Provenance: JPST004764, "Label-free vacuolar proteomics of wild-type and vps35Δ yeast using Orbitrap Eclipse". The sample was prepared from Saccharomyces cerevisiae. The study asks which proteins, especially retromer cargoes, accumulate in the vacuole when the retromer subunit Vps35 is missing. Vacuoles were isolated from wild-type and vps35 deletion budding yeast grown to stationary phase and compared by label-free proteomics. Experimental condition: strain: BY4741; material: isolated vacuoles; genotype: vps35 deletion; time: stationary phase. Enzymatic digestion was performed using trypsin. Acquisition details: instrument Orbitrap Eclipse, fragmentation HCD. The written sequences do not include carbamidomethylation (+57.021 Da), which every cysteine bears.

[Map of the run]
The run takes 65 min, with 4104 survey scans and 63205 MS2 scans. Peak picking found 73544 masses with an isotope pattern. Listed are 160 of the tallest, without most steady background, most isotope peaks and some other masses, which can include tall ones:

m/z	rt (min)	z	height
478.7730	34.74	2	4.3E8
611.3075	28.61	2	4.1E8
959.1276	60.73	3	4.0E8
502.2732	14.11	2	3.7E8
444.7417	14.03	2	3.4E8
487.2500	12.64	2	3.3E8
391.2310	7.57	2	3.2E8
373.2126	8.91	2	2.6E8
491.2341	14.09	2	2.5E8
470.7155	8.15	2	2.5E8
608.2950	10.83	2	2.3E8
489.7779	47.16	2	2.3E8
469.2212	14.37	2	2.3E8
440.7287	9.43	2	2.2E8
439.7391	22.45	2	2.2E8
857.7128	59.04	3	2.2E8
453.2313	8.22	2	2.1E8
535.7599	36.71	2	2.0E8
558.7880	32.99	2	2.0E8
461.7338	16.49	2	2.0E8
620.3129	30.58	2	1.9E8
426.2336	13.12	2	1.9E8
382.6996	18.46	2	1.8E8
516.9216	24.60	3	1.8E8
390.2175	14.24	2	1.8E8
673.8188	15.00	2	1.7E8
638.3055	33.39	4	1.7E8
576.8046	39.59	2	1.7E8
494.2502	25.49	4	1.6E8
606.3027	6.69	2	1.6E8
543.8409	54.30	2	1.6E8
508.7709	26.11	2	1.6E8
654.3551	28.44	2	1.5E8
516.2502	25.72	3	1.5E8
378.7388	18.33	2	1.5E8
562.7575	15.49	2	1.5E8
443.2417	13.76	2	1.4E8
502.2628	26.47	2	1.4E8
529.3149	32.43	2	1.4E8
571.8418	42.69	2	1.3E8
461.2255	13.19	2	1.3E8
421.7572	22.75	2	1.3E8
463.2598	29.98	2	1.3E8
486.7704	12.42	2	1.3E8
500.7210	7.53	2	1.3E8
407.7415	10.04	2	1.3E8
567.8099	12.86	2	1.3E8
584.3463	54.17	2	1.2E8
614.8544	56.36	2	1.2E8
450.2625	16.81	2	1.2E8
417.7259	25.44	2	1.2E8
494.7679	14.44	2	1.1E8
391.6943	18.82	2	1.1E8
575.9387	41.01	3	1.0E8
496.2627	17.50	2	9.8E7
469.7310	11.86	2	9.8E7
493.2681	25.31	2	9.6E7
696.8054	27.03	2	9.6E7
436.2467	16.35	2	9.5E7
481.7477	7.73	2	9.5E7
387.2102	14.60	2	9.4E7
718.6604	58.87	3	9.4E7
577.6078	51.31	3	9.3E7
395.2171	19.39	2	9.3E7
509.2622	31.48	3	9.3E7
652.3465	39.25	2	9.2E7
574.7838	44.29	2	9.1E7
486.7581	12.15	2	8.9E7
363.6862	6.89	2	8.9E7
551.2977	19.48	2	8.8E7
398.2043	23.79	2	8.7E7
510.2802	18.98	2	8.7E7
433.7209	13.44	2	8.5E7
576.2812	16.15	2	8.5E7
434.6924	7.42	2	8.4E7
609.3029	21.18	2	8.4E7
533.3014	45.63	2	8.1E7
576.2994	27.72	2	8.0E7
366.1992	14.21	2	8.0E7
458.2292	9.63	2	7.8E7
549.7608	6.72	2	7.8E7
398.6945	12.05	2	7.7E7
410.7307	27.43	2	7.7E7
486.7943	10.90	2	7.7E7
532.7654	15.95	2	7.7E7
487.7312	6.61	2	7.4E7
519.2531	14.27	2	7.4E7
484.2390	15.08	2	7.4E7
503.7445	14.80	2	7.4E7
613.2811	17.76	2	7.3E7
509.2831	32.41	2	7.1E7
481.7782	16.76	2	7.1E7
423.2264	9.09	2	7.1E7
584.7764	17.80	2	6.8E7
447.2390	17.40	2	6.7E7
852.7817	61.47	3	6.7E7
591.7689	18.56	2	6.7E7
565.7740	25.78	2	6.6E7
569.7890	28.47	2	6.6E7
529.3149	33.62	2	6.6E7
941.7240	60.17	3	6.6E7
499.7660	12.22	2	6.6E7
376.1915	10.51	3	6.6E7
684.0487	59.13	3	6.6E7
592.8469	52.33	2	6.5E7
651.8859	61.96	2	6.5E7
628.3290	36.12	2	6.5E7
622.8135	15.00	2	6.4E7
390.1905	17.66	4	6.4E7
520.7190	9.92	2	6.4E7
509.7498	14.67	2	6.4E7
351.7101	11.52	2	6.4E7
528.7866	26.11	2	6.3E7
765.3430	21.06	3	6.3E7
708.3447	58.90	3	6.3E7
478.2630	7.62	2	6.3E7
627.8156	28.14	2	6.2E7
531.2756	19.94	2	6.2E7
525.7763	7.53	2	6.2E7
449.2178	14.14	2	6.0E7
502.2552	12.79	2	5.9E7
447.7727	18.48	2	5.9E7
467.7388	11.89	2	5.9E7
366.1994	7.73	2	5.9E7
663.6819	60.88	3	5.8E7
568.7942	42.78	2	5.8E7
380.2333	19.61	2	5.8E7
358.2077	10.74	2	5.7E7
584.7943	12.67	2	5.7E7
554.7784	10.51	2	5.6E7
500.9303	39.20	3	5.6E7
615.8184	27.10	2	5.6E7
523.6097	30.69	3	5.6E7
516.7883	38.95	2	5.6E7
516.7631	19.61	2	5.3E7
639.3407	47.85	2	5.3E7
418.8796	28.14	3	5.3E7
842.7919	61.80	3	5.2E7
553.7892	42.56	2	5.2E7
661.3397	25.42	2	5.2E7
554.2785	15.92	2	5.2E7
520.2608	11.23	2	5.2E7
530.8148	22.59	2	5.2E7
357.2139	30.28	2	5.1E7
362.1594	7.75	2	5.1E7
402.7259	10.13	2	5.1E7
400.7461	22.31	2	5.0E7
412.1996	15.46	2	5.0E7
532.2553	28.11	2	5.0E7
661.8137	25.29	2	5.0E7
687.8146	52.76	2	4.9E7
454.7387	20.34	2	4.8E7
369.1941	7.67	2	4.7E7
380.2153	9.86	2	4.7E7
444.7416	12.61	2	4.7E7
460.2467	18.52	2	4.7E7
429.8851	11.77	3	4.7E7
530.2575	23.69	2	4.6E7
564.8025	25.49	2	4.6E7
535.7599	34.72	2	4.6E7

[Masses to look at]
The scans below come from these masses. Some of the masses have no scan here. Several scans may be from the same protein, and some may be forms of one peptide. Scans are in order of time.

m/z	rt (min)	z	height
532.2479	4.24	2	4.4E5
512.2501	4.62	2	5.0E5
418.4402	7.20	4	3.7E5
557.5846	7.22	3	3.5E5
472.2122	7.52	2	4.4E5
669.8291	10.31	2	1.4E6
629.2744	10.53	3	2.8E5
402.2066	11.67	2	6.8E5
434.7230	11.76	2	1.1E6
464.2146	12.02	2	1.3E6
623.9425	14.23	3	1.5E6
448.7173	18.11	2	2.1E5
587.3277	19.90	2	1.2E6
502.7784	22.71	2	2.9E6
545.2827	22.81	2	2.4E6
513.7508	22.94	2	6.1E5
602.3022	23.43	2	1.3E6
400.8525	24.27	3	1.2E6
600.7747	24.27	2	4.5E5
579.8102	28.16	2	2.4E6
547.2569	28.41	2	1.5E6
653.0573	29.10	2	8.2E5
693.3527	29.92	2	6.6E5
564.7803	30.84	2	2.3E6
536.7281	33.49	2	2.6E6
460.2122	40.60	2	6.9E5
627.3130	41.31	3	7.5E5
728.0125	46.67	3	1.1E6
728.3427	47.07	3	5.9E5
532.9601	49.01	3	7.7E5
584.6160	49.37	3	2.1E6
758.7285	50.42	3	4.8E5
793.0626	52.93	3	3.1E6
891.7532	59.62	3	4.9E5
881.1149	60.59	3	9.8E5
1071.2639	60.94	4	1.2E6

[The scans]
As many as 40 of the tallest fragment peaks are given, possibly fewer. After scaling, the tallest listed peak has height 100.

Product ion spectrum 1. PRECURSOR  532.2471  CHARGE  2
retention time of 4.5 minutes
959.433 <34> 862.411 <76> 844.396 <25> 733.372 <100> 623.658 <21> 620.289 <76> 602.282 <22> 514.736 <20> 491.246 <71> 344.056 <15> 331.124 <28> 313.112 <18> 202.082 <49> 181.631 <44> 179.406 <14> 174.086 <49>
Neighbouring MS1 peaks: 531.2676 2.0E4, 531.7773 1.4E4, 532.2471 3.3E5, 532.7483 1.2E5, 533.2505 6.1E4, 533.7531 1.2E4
Ranked matches:
1) NSELESQEK	99%
Source protein: Valine/tyrosine/tryptophan amino-acid permease 1 (TAT1, P38085)
Matched peaks:
174.09	a2+
202.08	b2+
313.11	b3-H2O+
331.12	b3+
491.25	y4+
602.28	y5-H2O+
620.29	y5+
733.37	y6+
844.40	y7-H2O+
862.41	y7+

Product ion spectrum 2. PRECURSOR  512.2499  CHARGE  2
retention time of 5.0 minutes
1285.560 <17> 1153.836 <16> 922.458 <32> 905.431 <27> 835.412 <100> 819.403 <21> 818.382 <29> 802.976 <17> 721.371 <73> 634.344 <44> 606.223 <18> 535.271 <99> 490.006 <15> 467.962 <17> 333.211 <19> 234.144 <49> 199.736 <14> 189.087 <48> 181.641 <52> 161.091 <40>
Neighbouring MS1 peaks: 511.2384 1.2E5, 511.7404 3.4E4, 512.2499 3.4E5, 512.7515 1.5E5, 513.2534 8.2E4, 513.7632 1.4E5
Ranked matches:
1) TSNSVSDVSK	99%
Source protein: Tricalbin-3 (TCB3, Q03640)
Matched peaks:
161.09	a2+
189.09	b2+
234.14	y2+
333.21	y3+
535.27	y5+
634.34	y6+
721.37	y7+
818.38	y8-NH3+
835.41	y8+
905.43	y9-NH3+
922.46	y9+

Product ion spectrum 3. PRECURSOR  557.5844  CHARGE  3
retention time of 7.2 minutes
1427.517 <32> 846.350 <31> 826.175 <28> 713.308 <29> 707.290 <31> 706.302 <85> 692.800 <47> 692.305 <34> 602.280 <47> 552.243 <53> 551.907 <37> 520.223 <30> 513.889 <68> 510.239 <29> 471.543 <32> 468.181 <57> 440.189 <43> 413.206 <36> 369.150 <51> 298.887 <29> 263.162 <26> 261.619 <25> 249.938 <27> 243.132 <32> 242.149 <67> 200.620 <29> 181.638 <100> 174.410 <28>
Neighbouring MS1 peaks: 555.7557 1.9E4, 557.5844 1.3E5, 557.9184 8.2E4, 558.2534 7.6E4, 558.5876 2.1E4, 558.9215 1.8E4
Ranked matches:
1) GSDHAPSGHHQYHQL	85%
Source protein: Tricalbin-3 (TCB3, Q03640)
Matched peaks:
242.15	y2-H2O+
243.13	y2-NH3+
413.21	y6++
440.19	a5+
468.18	b5+
510.24	y8++
551.91	parent-NH3+++
552.24	parent-NH3+++ isotope
602.28	y10++
706.30	b13++
846.35	b9+

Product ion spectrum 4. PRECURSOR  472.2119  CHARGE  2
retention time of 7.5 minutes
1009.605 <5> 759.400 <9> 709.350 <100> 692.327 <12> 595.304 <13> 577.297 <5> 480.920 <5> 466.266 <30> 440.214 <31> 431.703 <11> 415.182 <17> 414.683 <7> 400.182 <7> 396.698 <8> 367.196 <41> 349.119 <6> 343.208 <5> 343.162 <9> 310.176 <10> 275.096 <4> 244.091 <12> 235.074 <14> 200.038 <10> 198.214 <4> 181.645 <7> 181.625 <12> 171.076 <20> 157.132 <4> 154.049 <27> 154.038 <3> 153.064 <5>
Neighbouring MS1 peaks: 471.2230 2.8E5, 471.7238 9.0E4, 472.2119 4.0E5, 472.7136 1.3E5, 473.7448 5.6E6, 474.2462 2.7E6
Ranked matches:
1) SM[Oxidation]NEVGYK	99%
Source protein: Valine/tyrosine/tryptophan amino-acid permease 1 (TAT1, P38085)
Matched peaks:
171.08	b2-CH4SO+
235.07	b2+
244.09	internal NE
310.18	y2+
343.16	internal NEV
349.12	b3+
367.20	y3+
400.18	internal NEVG
440.21	parent-CH4SO++
466.27	y4+
577.30	y5-H2O+
595.30	y5+
692.33	y6-NH3+
709.35	y6+

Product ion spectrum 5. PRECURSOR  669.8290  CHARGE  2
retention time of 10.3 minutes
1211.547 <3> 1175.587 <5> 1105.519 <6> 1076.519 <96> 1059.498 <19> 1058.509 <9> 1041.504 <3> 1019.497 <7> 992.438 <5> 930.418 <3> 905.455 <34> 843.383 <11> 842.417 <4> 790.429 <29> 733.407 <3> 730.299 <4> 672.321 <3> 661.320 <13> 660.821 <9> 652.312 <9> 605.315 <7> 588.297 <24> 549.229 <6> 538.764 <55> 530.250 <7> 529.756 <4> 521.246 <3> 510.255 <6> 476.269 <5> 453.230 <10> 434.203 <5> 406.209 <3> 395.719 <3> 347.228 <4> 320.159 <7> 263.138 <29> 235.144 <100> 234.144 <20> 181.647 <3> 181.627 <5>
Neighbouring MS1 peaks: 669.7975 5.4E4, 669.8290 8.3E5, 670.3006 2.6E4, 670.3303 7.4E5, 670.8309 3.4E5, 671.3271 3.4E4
Ranked matches:
1) YVGNN[Deamidated]GKEEISK	99%
Source protein: Tricalbin-3 (TCB3, Q03640)
Matched peaks:
234.14	y2+
235.14	a2+
263.14	b2+
320.16	b3+
347.23	y3+
395.72	y7++
406.21	a4+
434.20	b4+
453.23	y8++
476.27	y4+
510.26	y9++
529.76	y10-H2O++
530.25	y10-NH3++
538.76	y10++
549.23	b5+
588.30	y11++
605.32	y5+
660.82	parent-H2O++
661.32	parent-NH3++
733.41	y6+
790.43	y7+
905.46	y8+
992.44	b9+
1019.50	y9+
1058.51	y10-H2O+
1059.50	y10-NH3+
1076.52	y10+
1105.52	b10+
1175.59	y11+

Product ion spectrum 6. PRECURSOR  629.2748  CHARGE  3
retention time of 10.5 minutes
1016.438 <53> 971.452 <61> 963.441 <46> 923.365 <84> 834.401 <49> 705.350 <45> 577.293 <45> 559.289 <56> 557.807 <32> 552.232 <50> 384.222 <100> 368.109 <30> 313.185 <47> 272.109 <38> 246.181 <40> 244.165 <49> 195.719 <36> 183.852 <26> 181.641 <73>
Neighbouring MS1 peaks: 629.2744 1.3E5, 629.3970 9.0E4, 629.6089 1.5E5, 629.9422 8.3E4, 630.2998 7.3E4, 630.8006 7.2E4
Ranked matches:
1) KFEATQEENEQEM[Oxidation]EK	90%
Source protein: Tricalbin-3 (TCB3, Q03640)
Matched peaks:
552.23	y4+
559.29	b5-H2O+
577.29	b5+
705.35	b6+
834.40	b7+
923.37	y7+
963.44	b8+

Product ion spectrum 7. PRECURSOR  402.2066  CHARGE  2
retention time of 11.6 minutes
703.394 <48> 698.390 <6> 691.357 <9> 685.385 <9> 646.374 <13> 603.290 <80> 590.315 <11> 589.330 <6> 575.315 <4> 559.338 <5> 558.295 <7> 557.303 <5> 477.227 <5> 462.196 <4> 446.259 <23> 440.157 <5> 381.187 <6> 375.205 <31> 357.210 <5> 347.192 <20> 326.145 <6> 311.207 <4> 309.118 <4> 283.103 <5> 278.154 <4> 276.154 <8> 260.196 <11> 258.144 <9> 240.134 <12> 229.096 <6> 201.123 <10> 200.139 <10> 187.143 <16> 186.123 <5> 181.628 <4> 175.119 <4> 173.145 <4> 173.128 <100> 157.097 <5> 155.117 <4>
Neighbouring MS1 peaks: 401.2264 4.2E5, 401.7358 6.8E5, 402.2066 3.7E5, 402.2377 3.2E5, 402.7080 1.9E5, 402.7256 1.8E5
Ranked matches:
1) SLGGNPMK	95%
Source protein: Tricalbin-3 (TCB3, Q03640)
Matched peaks:
173.13	a2+
201.12	b2+
240.13	b3-H2O+
258.14	b3+
278.15	y2+
326.15	internal GGNP
375.21	y3+
603.29	y6+
Likely interfering peptide: VGSIVAEK (2+, m/z 401.74): b2+ 157.10, y2+ 276.15, y3+ 347.19, b4+ 357.21, y4+ 446.26, y6+ 646.37, y7+ 703.39

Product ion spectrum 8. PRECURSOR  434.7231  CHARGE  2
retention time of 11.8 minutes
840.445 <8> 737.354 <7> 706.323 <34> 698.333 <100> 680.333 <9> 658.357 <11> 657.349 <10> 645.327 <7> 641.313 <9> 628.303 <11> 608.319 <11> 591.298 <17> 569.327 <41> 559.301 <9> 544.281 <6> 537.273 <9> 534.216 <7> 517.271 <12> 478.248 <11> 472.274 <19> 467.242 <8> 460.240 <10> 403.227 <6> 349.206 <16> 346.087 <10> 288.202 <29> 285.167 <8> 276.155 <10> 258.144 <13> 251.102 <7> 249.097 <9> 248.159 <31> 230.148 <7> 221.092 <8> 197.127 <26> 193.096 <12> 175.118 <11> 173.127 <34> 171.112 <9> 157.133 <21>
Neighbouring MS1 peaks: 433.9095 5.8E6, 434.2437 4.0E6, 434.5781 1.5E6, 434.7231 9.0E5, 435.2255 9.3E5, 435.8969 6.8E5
Ranked matches:
1) GLGYETTK	99%
Source protein: Protein transport protein USE1 (USE1, P53146)
Matched peaks:
171.11	b2+
230.15	y2-H2O+
248.16	y2+
349.21	y3+
460.24	y4-H2O+
478.25	y4+
641.31	y5+
698.33	y6+

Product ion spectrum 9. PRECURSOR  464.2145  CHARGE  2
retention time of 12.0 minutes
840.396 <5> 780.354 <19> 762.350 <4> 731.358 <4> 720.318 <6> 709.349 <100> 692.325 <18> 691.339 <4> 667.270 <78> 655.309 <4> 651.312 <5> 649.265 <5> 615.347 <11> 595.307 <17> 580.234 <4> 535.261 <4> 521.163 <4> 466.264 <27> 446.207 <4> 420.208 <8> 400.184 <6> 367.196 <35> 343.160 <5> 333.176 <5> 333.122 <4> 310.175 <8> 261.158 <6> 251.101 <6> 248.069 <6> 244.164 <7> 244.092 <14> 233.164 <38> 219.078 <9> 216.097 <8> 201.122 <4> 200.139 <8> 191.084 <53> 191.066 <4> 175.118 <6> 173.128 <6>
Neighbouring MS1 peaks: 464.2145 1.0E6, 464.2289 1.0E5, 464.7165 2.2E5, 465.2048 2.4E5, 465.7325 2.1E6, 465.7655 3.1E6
Against scan 4, this peptide measures about 15.99 Da lighter. The peaks in common include that scan's y2+, y3+, y4+, y5+ and y6+. Shifted by that mass: scan 4's b2+ to 219.08, b3+ to 333.12.
Ranked matches:
1) SMNEVGYK	99%
Source protein: Valine/tyrosine/tryptophan amino-acid permease 1 (TAT1, P38085)
Matched peaks:
191.08	a2+
216.10	internal NE-CO
219.08	b2+
244.09	internal NE
310.18	y2+
333.12	b3+
343.16	internal NEV
367.20	y3+
400.18	internal NEVG
466.26	y4+
595.31	y5+
691.34	y6-H2O+
692.33	y6-NH3+
709.35	y6+
840.40	y7+

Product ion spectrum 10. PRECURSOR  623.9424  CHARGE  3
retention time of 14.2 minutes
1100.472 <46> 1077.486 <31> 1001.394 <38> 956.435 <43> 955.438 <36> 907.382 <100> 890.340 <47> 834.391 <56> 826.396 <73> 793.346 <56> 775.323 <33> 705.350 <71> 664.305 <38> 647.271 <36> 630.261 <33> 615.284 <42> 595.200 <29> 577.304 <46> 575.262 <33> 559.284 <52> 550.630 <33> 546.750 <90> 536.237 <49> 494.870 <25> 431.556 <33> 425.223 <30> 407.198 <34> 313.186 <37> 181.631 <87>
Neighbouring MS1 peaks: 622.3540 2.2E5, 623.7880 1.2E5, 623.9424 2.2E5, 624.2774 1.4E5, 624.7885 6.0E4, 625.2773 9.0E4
Compared with scan 6, this peptide measures about 16.00 Da lighter. The peaks in common include that scan's b5+, b6+ and b7+. Moved by the same mass: scan 6's y4+ to 536.24, y7+ to 907.38.
Ranked matches:
1) KFEATQEENEQEMEK	99%
Source protein: Tricalbin-3 (TCB3, Q03640)
Matched peaks:
407.20	y3+
536.24	y4+
559.28	b5-H2O+
577.30	b5+
647.27	y10++
664.31	y5+
705.35	b6+
775.32	y6-H2O+
793.35	y6+
834.39	b7+
890.34	y7-NH3+
907.38	y7+
1077.49	b9+

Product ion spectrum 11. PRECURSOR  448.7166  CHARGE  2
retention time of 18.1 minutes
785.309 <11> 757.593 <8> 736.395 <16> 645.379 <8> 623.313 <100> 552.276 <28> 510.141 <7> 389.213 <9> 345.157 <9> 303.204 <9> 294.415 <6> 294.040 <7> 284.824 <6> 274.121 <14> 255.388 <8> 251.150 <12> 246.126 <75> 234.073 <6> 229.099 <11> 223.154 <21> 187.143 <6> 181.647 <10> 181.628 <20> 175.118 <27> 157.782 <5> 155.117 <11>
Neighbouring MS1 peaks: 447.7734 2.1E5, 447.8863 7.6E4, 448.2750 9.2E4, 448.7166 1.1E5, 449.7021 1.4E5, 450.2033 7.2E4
Ranked matches:
1) CLAYVDR	99%
Source protein: Valine/tyrosine/tryptophan amino-acid permease 1 (TAT1, P38085)
Matched peaks:
175.12	y1+
246.13	a2+
274.12	b2+
345.16	b3+
389.21	y3+
552.28	y4+
623.31	y5+
736.40	y6+

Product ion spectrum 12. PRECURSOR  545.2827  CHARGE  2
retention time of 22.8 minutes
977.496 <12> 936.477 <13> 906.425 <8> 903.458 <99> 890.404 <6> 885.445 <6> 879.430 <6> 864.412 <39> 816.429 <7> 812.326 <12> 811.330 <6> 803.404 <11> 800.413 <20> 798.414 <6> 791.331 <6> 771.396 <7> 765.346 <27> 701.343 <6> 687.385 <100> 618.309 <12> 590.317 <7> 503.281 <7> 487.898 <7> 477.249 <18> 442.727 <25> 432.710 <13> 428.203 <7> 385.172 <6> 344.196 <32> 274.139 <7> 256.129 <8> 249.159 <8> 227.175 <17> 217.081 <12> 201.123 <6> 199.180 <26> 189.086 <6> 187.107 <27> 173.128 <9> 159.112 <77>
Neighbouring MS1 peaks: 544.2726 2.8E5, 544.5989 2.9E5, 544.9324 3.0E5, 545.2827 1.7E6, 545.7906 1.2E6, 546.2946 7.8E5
Ranked matches:
1) SVSEPIGCIK	85%
Source protein: Tricalbin-3 (TCB3, Q03640)
Matched peaks:
159.11	a2+
187.11	b2+
189.09	internal SE-CO
217.08	internal SE
256.13	b3-H2O+
274.14	b3+
344.20	y6++
385.17	b4-H2O+
477.25	y4+
687.39	y6+
798.41	y7-H2O+
816.43	y7+
885.45	y8-H2O+
903.46	y8+

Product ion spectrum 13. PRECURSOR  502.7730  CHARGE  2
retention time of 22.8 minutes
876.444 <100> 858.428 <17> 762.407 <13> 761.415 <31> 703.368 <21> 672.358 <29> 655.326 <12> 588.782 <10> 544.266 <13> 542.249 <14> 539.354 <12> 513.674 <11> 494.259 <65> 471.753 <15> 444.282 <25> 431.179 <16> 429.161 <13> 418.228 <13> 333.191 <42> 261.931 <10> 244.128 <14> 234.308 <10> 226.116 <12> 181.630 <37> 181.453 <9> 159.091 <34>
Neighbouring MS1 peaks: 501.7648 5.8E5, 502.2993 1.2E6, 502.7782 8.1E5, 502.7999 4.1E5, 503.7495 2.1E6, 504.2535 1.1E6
Ranked matches:
1) KDSDLLWK	95%
Source protein: Ceramide synthase LAG1 (LAG1, P38703)
Matched peaks:
159.09	imm(W)
226.12	b2-H2O+
244.13	b2+
333.19	y2+
429.16	b4-NH3+
431.18	internal DSDL
494.26	parent-NH3++
542.25	b5-NH3+
655.33	b6-NH3+
672.36	b6+
761.42	y6+
858.43	b7+
876.44	y7+

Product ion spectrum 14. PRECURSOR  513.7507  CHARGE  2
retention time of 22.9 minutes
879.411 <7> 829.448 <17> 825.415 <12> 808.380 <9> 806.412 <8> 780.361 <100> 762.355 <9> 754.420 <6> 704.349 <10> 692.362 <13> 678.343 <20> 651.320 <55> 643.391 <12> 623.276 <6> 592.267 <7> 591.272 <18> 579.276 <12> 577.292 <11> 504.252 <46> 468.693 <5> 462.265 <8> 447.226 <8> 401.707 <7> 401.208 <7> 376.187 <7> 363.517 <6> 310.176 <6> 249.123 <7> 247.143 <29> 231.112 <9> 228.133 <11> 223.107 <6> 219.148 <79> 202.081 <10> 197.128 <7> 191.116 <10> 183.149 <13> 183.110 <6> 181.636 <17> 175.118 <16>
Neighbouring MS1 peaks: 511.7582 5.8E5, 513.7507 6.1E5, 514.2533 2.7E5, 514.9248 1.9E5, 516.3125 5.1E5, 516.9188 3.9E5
Ranked matches:
1) FVEFGGSQR	99%
Source protein: Translation initiation factor eIF2B subunit beta (GCD7, P32502)
Matched peaks:
175.12	y1+
202.08	internal GGS
219.15	a2+
247.14	b2+
376.19	b3+
447.23	y4+
504.25	y5+
651.32	y6+
762.36	y7-H2O+
780.36	y7+

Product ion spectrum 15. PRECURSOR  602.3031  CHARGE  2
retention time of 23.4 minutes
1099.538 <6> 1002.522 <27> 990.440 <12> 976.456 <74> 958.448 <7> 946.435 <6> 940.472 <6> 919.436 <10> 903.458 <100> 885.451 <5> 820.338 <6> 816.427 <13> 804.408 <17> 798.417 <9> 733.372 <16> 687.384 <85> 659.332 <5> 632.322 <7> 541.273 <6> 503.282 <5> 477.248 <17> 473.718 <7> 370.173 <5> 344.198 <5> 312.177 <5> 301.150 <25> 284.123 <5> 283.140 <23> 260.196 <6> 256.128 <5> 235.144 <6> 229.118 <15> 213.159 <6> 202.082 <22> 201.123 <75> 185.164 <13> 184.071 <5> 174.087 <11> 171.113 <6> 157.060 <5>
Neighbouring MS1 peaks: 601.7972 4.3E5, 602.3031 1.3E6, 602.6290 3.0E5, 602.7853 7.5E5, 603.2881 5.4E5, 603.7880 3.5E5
Relative to scan 12, this peptide measures about 114.04 Da heavier. The peaks in common include that scan's y4+, y6+, y6++, y7+ and y8+. Shifted by that mass: that scan's b2+ to 301.15 (b3+ here).
Ranked matches:
1) NSVSEPIGCIK	99%
Source protein: Tricalbin-3 (TCB3, Q03640)
Matched peaks:
171.11	internal IG
174.09	a2+
184.07	b2-H2O+
202.08	b2+
260.20	y2+
283.14	b3-H2O+
284.12	b3-NH3+
301.15	b3+
344.20	y6++
370.17	b4-H2O+
477.25	y4+
687.38	y6+
798.42	y7-H2O+
816.43	y7+
885.45	y8-H2O+
903.46	y8+
1002.52	y9+

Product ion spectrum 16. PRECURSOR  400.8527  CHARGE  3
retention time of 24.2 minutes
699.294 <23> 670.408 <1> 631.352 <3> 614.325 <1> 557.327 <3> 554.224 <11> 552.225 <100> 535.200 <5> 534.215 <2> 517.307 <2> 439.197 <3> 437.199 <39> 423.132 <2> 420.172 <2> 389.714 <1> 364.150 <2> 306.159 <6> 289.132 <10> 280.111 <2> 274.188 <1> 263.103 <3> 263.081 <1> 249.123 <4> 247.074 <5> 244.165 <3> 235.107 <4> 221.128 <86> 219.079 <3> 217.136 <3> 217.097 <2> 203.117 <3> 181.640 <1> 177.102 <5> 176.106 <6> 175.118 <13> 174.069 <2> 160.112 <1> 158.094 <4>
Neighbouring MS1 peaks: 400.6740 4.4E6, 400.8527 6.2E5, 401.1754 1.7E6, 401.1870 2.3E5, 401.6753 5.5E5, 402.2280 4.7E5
Ranked matches:
1) CFDFNDVRK	90%
Source protein: Tricalbin-3 (TCB3, Q03640)
Matched peaks:
280.11	a2+
389.71	y6++
423.13	b3+
517.31	y4+
614.33	y5-NH3+
631.35	y5+

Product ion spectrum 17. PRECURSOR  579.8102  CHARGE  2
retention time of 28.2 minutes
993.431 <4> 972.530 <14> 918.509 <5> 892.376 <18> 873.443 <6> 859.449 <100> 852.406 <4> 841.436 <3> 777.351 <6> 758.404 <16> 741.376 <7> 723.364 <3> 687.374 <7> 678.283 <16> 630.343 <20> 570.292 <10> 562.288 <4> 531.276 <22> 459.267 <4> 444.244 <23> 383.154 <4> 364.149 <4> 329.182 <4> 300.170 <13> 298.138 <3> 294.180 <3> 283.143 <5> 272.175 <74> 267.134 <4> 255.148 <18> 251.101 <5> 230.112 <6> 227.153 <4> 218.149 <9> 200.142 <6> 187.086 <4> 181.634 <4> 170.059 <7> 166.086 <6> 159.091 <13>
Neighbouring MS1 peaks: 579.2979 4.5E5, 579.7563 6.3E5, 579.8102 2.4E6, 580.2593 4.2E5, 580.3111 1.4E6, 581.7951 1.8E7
Ranked matches:
1) WITQVSPEAK	99%
Source protein: Importin subunit beta-1 (KAP95, Q06142)
Matched peaks:
159.09	imm(W)
218.15	y2+
230.11	internal TQ
272.18	a2+
298.14	internal PEA
300.17	b2+
329.18	y3-H2O+
444.24	y4+
531.28	y5+
630.34	y6+
741.38	y7-NH3+
758.40	y7+
841.44	y8-H2O+
859.45	y8+
972.53	y9+

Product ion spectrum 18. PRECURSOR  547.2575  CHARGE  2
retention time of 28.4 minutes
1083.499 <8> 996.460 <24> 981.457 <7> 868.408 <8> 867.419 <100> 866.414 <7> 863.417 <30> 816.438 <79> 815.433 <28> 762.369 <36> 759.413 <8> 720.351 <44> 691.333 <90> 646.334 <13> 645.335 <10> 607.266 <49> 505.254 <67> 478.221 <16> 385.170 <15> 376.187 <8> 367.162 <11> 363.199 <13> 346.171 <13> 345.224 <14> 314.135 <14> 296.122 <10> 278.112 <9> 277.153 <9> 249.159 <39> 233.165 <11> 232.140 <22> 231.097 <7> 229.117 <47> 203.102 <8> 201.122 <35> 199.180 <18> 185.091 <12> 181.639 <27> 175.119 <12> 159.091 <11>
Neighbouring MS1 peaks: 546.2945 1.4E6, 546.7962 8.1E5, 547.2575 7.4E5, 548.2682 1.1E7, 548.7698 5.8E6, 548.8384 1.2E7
Ranked matches:
1) ETTAWCIGR	99%
Source protein: Importin subunit beta-1 (KAP95, Q06142)
Matched peaks:
159.09	imm(W)
175.12	y1+
203.10	a2+
231.10	b2+
232.14	y2+
314.14	b3-H2O+
345.22	y3+
346.17	y5++
385.17	b4-H2O+
505.25	y4+
691.33	y5+
762.37	y6+
863.42	y7+

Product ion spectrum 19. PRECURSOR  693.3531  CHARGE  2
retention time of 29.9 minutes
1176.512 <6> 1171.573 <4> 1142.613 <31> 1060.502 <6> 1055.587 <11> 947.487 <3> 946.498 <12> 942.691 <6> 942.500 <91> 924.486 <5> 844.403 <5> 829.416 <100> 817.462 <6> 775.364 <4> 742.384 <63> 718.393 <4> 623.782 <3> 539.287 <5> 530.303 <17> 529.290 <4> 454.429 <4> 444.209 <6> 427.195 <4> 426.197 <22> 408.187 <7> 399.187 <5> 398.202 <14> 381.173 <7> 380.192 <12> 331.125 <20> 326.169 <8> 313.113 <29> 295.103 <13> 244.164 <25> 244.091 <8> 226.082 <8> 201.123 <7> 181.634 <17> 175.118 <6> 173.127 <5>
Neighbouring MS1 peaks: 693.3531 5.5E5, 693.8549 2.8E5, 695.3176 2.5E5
Ranked matches:
1) ENSILSPDQNIR	99%
Source protein: Importin subunit beta-1 (KAP95, Q06142)
Matched peaks:
173.13	internal SI-CO
175.12	y1+
201.12	internal SI
226.08	b2-H2O+
244.09	b2+
313.11	b3-H2O+
331.13	b3+
426.20	b4-H2O+
444.21	b4+
530.30	y4+
539.29	b5-H2O+
742.38	y6+
829.42	y7+
924.49	y8-H2O+
942.50	y8+
1055.59	y9+
1142.61	y10+

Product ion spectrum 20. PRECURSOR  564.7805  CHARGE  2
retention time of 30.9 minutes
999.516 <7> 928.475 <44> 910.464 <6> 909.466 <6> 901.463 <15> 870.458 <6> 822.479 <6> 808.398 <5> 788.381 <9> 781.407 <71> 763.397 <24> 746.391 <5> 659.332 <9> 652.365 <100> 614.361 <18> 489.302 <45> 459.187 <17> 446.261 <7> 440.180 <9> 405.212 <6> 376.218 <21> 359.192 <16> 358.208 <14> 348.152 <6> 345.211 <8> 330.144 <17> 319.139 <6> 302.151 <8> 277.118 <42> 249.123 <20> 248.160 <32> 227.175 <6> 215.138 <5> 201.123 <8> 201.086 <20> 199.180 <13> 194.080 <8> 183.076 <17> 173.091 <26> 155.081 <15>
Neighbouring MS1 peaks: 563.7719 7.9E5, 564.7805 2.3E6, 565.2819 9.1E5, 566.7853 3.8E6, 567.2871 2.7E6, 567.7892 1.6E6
Ranked matches:
1) EAFEYLQTK	99%
Source protein: Protein transport protein USE1 (USE1, P53146)
Matched peaks:
173.09	a2+
183.08	b2-H2O+
201.09	b2+
248.16	y2+
249.12	internal FE-CO
277.12	internal FE
330.14	b3-H2O+
348.15	b3+
358.21	y3-H2O+
359.19	y3-NH3+
376.22	y3+
405.21	internal YLQ
440.18	internal FEY
459.19	b4-H2O+
489.30	y4+
652.37	y5+
763.40	y6-H2O+
781.41	y6+
910.46	y7-H2O+
928.48	y7+
999.52	y8+

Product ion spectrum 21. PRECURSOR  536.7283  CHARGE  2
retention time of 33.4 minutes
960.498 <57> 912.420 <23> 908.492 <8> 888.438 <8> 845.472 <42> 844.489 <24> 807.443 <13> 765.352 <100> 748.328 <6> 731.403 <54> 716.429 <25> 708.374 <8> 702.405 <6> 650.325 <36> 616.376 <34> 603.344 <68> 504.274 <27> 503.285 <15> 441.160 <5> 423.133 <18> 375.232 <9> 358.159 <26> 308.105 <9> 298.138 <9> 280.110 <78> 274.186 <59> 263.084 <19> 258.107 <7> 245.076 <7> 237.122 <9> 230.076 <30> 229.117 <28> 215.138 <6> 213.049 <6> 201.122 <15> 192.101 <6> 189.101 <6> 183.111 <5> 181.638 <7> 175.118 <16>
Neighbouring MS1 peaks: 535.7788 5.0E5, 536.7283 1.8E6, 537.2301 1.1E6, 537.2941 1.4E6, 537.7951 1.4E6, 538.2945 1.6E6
Ranked matches:
1) CFDFNDVR	99%
Source protein: Tricalbin-3 (TCB3, Q03640)
Matched peaks:
175.12	y1+
274.19	y2+
280.11	a2+
308.11	b2+
423.13	b3+
650.33	y5+
748.33	y6-NH3+
765.35	y6+
912.42	y7+
Likely interfering peptide: IDEIVEISR (2+, m/z 537.29): b2+ 229.12, b3+ 358.16, y3+ 375.23, y4+ 504.27, y5+ 603.34, y6+ 716.43, y7+ 845.47, y8+ 960.50

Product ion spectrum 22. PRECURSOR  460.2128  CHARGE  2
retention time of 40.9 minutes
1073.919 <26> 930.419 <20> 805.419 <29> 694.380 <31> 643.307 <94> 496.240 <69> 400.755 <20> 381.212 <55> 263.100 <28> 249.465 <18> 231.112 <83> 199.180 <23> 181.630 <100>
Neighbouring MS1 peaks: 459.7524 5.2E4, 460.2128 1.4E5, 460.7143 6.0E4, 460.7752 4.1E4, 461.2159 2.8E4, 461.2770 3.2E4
Ranked matches:
1) EFFDSFK	99%
Source protein: Valine/tyrosine/tryptophan amino-acid permease 1 (TAT1, P38085)
Matched peaks:
381.21	y3+
496.24	y4+
643.31	y5+

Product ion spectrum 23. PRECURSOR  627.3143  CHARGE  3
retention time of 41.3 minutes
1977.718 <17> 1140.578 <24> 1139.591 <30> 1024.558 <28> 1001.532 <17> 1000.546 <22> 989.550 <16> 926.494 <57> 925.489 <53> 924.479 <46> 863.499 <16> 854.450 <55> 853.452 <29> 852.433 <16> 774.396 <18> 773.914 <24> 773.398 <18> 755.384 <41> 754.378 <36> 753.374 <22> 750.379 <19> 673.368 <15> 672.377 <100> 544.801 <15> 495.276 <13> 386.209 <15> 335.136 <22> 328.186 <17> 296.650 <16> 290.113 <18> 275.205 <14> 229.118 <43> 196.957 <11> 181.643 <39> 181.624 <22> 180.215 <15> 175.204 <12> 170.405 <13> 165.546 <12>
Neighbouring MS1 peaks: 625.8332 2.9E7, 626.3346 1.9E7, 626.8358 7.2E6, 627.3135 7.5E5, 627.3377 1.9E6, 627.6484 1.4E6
Ranked matches:
1) NGYSDPFVHIFVNDKK	90%
Source protein: Tricalbin-3 (TCB3, Q03640)
Matched peaks:
275.21	y2+
335.14	b3+
672.38	y11++
773.40	y13++
863.50	y7+
1000.55	y8+

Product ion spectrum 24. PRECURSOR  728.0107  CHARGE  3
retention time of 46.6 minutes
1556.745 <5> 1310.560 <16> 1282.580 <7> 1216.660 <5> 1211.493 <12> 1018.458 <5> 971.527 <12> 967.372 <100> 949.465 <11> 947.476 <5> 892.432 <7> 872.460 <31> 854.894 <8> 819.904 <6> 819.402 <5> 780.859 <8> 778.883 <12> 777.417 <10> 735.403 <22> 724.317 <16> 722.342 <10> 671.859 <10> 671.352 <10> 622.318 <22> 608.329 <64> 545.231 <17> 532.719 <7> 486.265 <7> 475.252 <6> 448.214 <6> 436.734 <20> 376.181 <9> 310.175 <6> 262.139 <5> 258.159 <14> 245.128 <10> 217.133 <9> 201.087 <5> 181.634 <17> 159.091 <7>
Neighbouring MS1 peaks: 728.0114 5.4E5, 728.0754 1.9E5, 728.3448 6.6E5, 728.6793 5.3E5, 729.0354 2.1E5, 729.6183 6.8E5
Ranked matches:
1) SADRN[Deamidated]GYSDPFVHIFVNDK	98%
Source protein: Tricalbin-3 (TCB3, Q03640)
Matched peaks:
217.13	internal PF-CO
245.13	internal PF
262.14	y2+
376.18	y3+
436.73	y7++
475.25	y4+
486.27	y8++
532.72	b10++
545.23	b5+
608.33	y10++
622.32	y5+
722.34	parent-NH3+++
724.32	b13++
735.40	y6+
780.86	b14++
819.40	y14++
819.90	y14++ isotope
872.46	y7+
967.37	b9+
971.53	y8+
1018.46	b18++
1211.49	b11+
1310.56	b12+

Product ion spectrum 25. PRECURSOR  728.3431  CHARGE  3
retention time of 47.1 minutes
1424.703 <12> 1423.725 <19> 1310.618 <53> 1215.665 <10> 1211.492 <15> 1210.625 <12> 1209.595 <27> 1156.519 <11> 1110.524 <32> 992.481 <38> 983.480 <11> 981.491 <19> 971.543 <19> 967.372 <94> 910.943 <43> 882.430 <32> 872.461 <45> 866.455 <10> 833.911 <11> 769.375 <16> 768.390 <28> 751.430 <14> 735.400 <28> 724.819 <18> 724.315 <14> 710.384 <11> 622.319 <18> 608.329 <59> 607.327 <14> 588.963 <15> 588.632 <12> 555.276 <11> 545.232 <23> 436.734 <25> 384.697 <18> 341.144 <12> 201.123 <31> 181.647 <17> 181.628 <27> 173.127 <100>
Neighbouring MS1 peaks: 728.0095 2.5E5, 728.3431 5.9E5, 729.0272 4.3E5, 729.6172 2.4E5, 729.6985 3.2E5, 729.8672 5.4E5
Ranked matches:
1) SADRN[Deamidated]GYSDPFVHIFVNDK as its M+1 isotope	90%
Source protein: Tricalbin-3 (TCB3, Q03640)
Matched peaks:
436.73	y7++
545.23	b5+
608.33	y10++
622.32	y5+
724.32	b13++
724.82	b13++ isotope
735.40	y6+
872.46	y7+
967.37	b9+
1211.49	b11+

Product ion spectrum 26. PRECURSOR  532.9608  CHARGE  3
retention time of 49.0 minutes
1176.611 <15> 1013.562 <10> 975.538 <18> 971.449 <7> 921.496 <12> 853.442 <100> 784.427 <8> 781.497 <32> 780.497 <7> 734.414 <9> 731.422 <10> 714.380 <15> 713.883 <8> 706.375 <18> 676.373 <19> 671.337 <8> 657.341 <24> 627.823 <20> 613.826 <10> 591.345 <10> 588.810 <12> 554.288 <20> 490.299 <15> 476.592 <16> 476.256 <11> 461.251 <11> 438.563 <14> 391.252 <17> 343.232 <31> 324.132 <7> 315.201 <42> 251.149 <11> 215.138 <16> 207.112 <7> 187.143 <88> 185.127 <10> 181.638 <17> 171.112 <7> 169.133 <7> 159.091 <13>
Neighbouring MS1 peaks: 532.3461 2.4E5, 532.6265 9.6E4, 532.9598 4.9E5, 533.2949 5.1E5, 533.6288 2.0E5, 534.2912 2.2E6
Ranked matches:
1) GILHYSLHWFPVK	99%
Source protein: Tricalbin-3 (TCB3, Q03640)
Matched peaks:
159.09	imm(W)
171.11	b2+
343.23	y3+
438.56	y10+++
461.25	b8++
476.26	y11+++
476.59	y11+++ isotope
490.30	y4+
554.29	b9++
588.81	y9++
627.82	b10++
657.34	y10++
676.37	y5+
713.88	y11++
784.43	b7+
921.50	b8+
1013.56	y8+
1176.61	y9+

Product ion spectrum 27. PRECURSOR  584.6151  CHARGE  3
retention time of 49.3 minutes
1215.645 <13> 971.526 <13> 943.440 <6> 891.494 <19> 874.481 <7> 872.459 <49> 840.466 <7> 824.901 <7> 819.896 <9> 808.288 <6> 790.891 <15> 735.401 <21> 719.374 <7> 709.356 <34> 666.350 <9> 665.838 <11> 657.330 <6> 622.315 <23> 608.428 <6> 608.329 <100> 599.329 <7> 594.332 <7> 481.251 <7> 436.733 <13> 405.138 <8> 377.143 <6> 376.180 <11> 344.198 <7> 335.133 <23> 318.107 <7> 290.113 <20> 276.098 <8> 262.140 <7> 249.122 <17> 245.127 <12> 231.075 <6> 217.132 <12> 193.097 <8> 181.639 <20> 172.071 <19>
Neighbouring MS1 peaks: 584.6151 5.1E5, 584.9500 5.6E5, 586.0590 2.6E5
Compared with scan 23, the neutral mass is about 128.10 Da lighter. Shared peaks include that scan's b3+. Moved by the same mass, divided by the ion's charge: scan 23's y7+ to 735.40 (y6+ here), y8+ to 872.46 (y7+ here), y11++ to 608.33 (y10++ here), y13++ to 709.36 (y12++ here).
Ranked matches:
1) NGYSDPFVHIFVNDK	99%
Source protein: Tricalbin-3 (TCB3, Q03640)
Matched peaks:
172.07	b2+
217.13	internal PF-CO
245.13	internal PF
262.14	y2+
318.11	b3-NH3+
335.13	b3+
344.20	internal PFV
376.18	y3+
405.14	b4-NH3+
436.73	y7++
481.25	internal PFVH
608.33	y10++
622.32	y5+
657.33	y11-NH3++
665.84	y11++
709.36	y12++
735.40	y6+
790.89	y13++
872.46	y7+
971.53	y8+
1215.65	y10+

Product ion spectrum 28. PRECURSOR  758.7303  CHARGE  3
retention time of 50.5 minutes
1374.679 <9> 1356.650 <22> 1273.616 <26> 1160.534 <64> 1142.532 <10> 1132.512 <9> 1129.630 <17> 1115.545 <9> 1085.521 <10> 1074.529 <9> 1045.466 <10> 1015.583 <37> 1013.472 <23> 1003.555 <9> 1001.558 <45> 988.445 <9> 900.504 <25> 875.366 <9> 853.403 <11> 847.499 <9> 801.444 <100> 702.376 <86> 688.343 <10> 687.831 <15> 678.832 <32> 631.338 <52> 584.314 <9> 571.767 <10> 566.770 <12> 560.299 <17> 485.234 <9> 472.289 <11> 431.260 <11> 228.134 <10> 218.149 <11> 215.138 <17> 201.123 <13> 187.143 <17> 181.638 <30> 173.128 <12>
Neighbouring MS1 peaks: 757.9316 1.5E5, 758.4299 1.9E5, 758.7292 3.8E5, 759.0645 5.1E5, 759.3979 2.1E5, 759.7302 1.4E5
Ranked matches:
1) TLAPHGTYN[Deamidated]GFITVVAAENVAK	85%
Source protein: Tricalbin-3 (TCB3, Q03640)
Matched peaks:
187.14	a2+
201.12	y2-NH3+
215.14	b2+
218.15	y2+
431.26	y4+
560.30	y5+
571.77	b11-H2O++
631.34	y6+
678.83	b13-H2O++
687.83	b13++
702.38	y7+
801.44	y8+
900.50	y9+
1001.56	y10+
1013.47	b10+
1142.53	b11-H2O+
1160.53	b11+
1273.62	b12+
1356.65	b13-H2O+

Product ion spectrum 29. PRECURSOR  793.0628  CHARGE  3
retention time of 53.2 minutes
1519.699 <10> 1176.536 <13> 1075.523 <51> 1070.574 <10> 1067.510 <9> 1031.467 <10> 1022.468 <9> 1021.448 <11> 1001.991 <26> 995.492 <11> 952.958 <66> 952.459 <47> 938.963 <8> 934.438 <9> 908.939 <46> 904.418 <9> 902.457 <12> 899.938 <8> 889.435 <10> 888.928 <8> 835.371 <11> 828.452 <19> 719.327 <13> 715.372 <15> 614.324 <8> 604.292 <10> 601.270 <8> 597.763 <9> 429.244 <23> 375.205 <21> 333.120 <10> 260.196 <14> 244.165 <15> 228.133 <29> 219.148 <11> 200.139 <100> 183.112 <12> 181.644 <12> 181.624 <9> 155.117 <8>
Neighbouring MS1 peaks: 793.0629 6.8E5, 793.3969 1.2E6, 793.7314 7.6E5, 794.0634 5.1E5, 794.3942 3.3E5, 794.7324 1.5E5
Ranked matches:
1) NIFVSPSLTEIDKVDDNDDLK	99%
Source protein: Valine/tyrosine/tryptophan amino-acid permease 1 (TAT1, P38085)
Matched peaks:
200.14	a2+
228.13	b2+
260.20	y2+
375.21	b3+
604.29	y5+
719.33	y6+
899.94	y16-H2O++
908.94	y16++
952.46	y17++
952.96	y17++ isotope
1001.99	b18++
1075.52	y19++
1176.54	y10+
1519.70	y13+

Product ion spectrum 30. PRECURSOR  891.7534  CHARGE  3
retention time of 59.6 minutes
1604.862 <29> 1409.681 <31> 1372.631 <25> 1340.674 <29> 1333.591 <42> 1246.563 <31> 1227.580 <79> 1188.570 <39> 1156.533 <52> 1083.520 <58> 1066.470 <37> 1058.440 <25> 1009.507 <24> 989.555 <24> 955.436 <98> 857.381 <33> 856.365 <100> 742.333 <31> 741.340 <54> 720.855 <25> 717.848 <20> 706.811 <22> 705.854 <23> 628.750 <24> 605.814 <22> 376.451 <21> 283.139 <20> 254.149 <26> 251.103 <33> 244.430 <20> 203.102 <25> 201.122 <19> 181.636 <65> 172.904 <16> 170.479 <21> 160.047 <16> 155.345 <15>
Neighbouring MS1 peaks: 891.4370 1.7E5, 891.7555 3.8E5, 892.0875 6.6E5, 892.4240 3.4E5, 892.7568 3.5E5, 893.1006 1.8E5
Ranked matches:
1) TESNPLHMFVAISYQVDGTDSYAK	90%
Source protein: Ceramide synthase LAG1 (LAG1, P38703)
Matched peaks:
201.12	y2-NH3+
203.10	a2+
251.10	internal SY
283.14	y5-H2O++
741.34	y7+
856.37	y8+
955.44	y9+
1066.47	y10-NH3+
1156.53	b10+
1227.58	b11+
1246.56	y11+
1333.59	y12+
1340.67	b12+
1409.68	b13-H2O+

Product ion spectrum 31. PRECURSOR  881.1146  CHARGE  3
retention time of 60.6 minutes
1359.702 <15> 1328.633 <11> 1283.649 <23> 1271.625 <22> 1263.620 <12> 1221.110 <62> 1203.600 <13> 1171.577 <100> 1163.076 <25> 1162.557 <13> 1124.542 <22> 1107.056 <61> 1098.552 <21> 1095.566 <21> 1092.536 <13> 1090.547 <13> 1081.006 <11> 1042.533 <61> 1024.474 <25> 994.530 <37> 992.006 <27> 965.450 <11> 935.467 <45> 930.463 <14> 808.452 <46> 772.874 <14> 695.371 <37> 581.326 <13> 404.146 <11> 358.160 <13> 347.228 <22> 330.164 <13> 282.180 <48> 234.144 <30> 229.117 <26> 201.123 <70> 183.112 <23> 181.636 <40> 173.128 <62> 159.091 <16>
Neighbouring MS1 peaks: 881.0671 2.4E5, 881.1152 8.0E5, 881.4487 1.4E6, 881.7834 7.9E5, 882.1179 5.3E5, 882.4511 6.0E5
Ranked matches:
1) VTVEETLSDRVESTTWLNSFLSK	99%
Source protein: Tricalbin-3 (TCB3, Q03640)
Matched peaks:
159.09	imm(W)
173.13	a2+
183.11	b2-H2O+
201.12	b2+
229.12	internal VE
234.14	y2+
282.18	b3-H2O+
330.16	internal TVE
347.23	y3+
358.16	internal VEE
581.33	y5+
695.37	y6+
808.45	y7+
935.47	y16++
992.01	y17++
994.53	y8+
1042.53	y18++
1098.55	y19-NH3++
1107.06	y19++
1162.56	y20-H2O++
1171.58	y20++
1221.11	y21++
1271.63	y22++
1283.65	y11+

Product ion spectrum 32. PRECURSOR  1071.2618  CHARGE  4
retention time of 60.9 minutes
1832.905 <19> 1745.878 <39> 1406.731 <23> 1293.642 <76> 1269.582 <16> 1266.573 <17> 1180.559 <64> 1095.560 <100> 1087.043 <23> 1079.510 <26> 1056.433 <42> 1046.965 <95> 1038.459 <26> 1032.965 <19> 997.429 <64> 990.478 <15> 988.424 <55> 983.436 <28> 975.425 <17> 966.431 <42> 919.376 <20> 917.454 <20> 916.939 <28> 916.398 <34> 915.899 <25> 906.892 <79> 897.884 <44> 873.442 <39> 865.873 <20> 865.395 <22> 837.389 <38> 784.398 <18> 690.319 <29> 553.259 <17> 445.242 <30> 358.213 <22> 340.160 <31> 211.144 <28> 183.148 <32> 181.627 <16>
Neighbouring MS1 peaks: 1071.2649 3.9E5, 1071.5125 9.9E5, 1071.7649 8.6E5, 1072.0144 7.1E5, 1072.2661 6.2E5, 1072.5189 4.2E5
Ranked matches:
1) SIYHSDTDHPIFDNSTYVPIFSPNQILTLEFHDYQK	90%
Source protein: Tricalbin-3 (TCB3, Q03640)
Matched peaks:
183.15	internal PI-CO
211.14	internal PI
340.16	internal PNQ
358.21	internal PIF
445.24	internal PIFS
553.26	y4+
690.32	y5+
837.39	y6+
873.44	y14++
906.89	b16-H2O++
915.90	b16++
916.40	b16++ isotope
919.38	b8+
966.43	y7+
988.42	b17-H2O++
997.43	b17++
1046.97	b18++
1056.43	b9+
1079.51	y8+
1087.04	y18-NH3++
1095.56	y18++
1180.56	y9+
1266.57	b11+
1293.64	y10+
1406.73	y11+
1745.88	y14+
1832.91	y15+

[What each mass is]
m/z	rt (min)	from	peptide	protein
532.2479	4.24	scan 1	NSELESQEK	TAT1
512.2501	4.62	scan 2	TSNSVSDVSK	TCB3
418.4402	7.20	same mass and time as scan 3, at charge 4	GSDHAPSGHHQYHQL	TCB3
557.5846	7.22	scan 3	GSDHAPSGHHQYHQL	TCB3
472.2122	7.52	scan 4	SM[Oxidation]NEVGYK	TAT1
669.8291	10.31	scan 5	YVGNN[Deamidated]GKEEISK	TCB3
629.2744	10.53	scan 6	KFEATQEENEQEM[Oxidation]EK	TCB3
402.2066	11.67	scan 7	SLGGNPMK	TCB3
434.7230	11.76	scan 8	GLGYETTK	USE1
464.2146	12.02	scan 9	SMNEVGYK	TAT1
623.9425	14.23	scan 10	KFEATQEENEQEMEK	TCB3
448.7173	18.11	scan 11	CLAYVDR	TAT1
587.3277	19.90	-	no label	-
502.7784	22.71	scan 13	KDSDLLWK	LAG1
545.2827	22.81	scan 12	SVSEPIGCIK	TCB3
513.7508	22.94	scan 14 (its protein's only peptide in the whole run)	FVEFGGSQR	GCD7 (rests on one peptide)
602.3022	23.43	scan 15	NSVSEPIGCIK	TCB3
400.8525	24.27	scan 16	CFDFNDVRK	TCB3
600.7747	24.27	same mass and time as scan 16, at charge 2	CFDFNDVRK	TCB3
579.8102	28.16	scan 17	WITQVSPEAK	KAP95
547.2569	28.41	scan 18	ETTAWCIGR	KAP95
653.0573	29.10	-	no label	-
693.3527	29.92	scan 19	ENSILSPDQNIR	KAP95
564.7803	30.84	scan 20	EAFEYLQTK	USE1
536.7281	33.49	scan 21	CFDFNDVR	TCB3
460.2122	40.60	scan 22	EFFDSFK	TAT1
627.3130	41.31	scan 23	NGYSDPFVHIFVNDKK	TCB3
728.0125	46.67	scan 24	SADRN[Deamidated]GYSDPFVHIFVNDK	TCB3
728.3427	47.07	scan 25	SADRN[Deamidated]GYSDPFVHIFVNDK as its M+1 isotope	TCB3
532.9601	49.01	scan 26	GILHYSLHWFPVK	TCB3
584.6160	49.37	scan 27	NGYSDPFVHIFVNDK	TCB3
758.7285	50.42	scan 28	TLAPHGTYN[Deamidated]GFITVVAAENVAK	TCB3
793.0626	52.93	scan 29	NIFVSPSLTEIDKVDDNDDLK	TAT1
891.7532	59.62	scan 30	TESNPLHMFVAISYQVDGTDSYAK	LAG1
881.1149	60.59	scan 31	VTVEETLSDRVESTTWLNSFLSK	TCB3
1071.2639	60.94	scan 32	SIYHSDTDHPIFDNSTYVPIFSPNQILTLEFHDYQK	TCB3

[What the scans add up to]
- Scans 1, 4, 9, 11, 22 and 29: 5 peptides of Valine/tyrosine/tryptophan amino-acid permease 1 (TAT1, P38085). These scans cover residues 65-71, 79-87, 412-418, 483-490 and 571-591 of its 619 residues.
- Scans 2, 3, 5, 6, 7, 10, 12, 15, 16, 21, 23, 24, 25, 26, 27, 28, 31 and 32: 16 peptides of Tricalbin-3 (TCB3, Q03640). These scans cover residues 40-54, 64-73, 263-285, 564-572, 607-619, 791-801, 835-870, 897-908, 957-971, 1148-1167, 1307-1314 and 1408-1429 of its 1545 residues.
- Scans 8 and 20: 2 peptides of Protein transport protein USE1 (USE1, P53146). These scans cover residues 56-64 and 135-142 of its 245 residues.
- Scans 13 and 30: 2 peptides of Ceramide synthase LAG1 (LAG1, P38703). These scans cover residues 63-70 and 105-128 of its 411 residues.
- Scans 17, 18 and 19: 3 peptides of Importin subunit beta-1 (KAP95, Q06142). These scans cover residues 11-22, 84-93 and 429-437 of its 861 residues.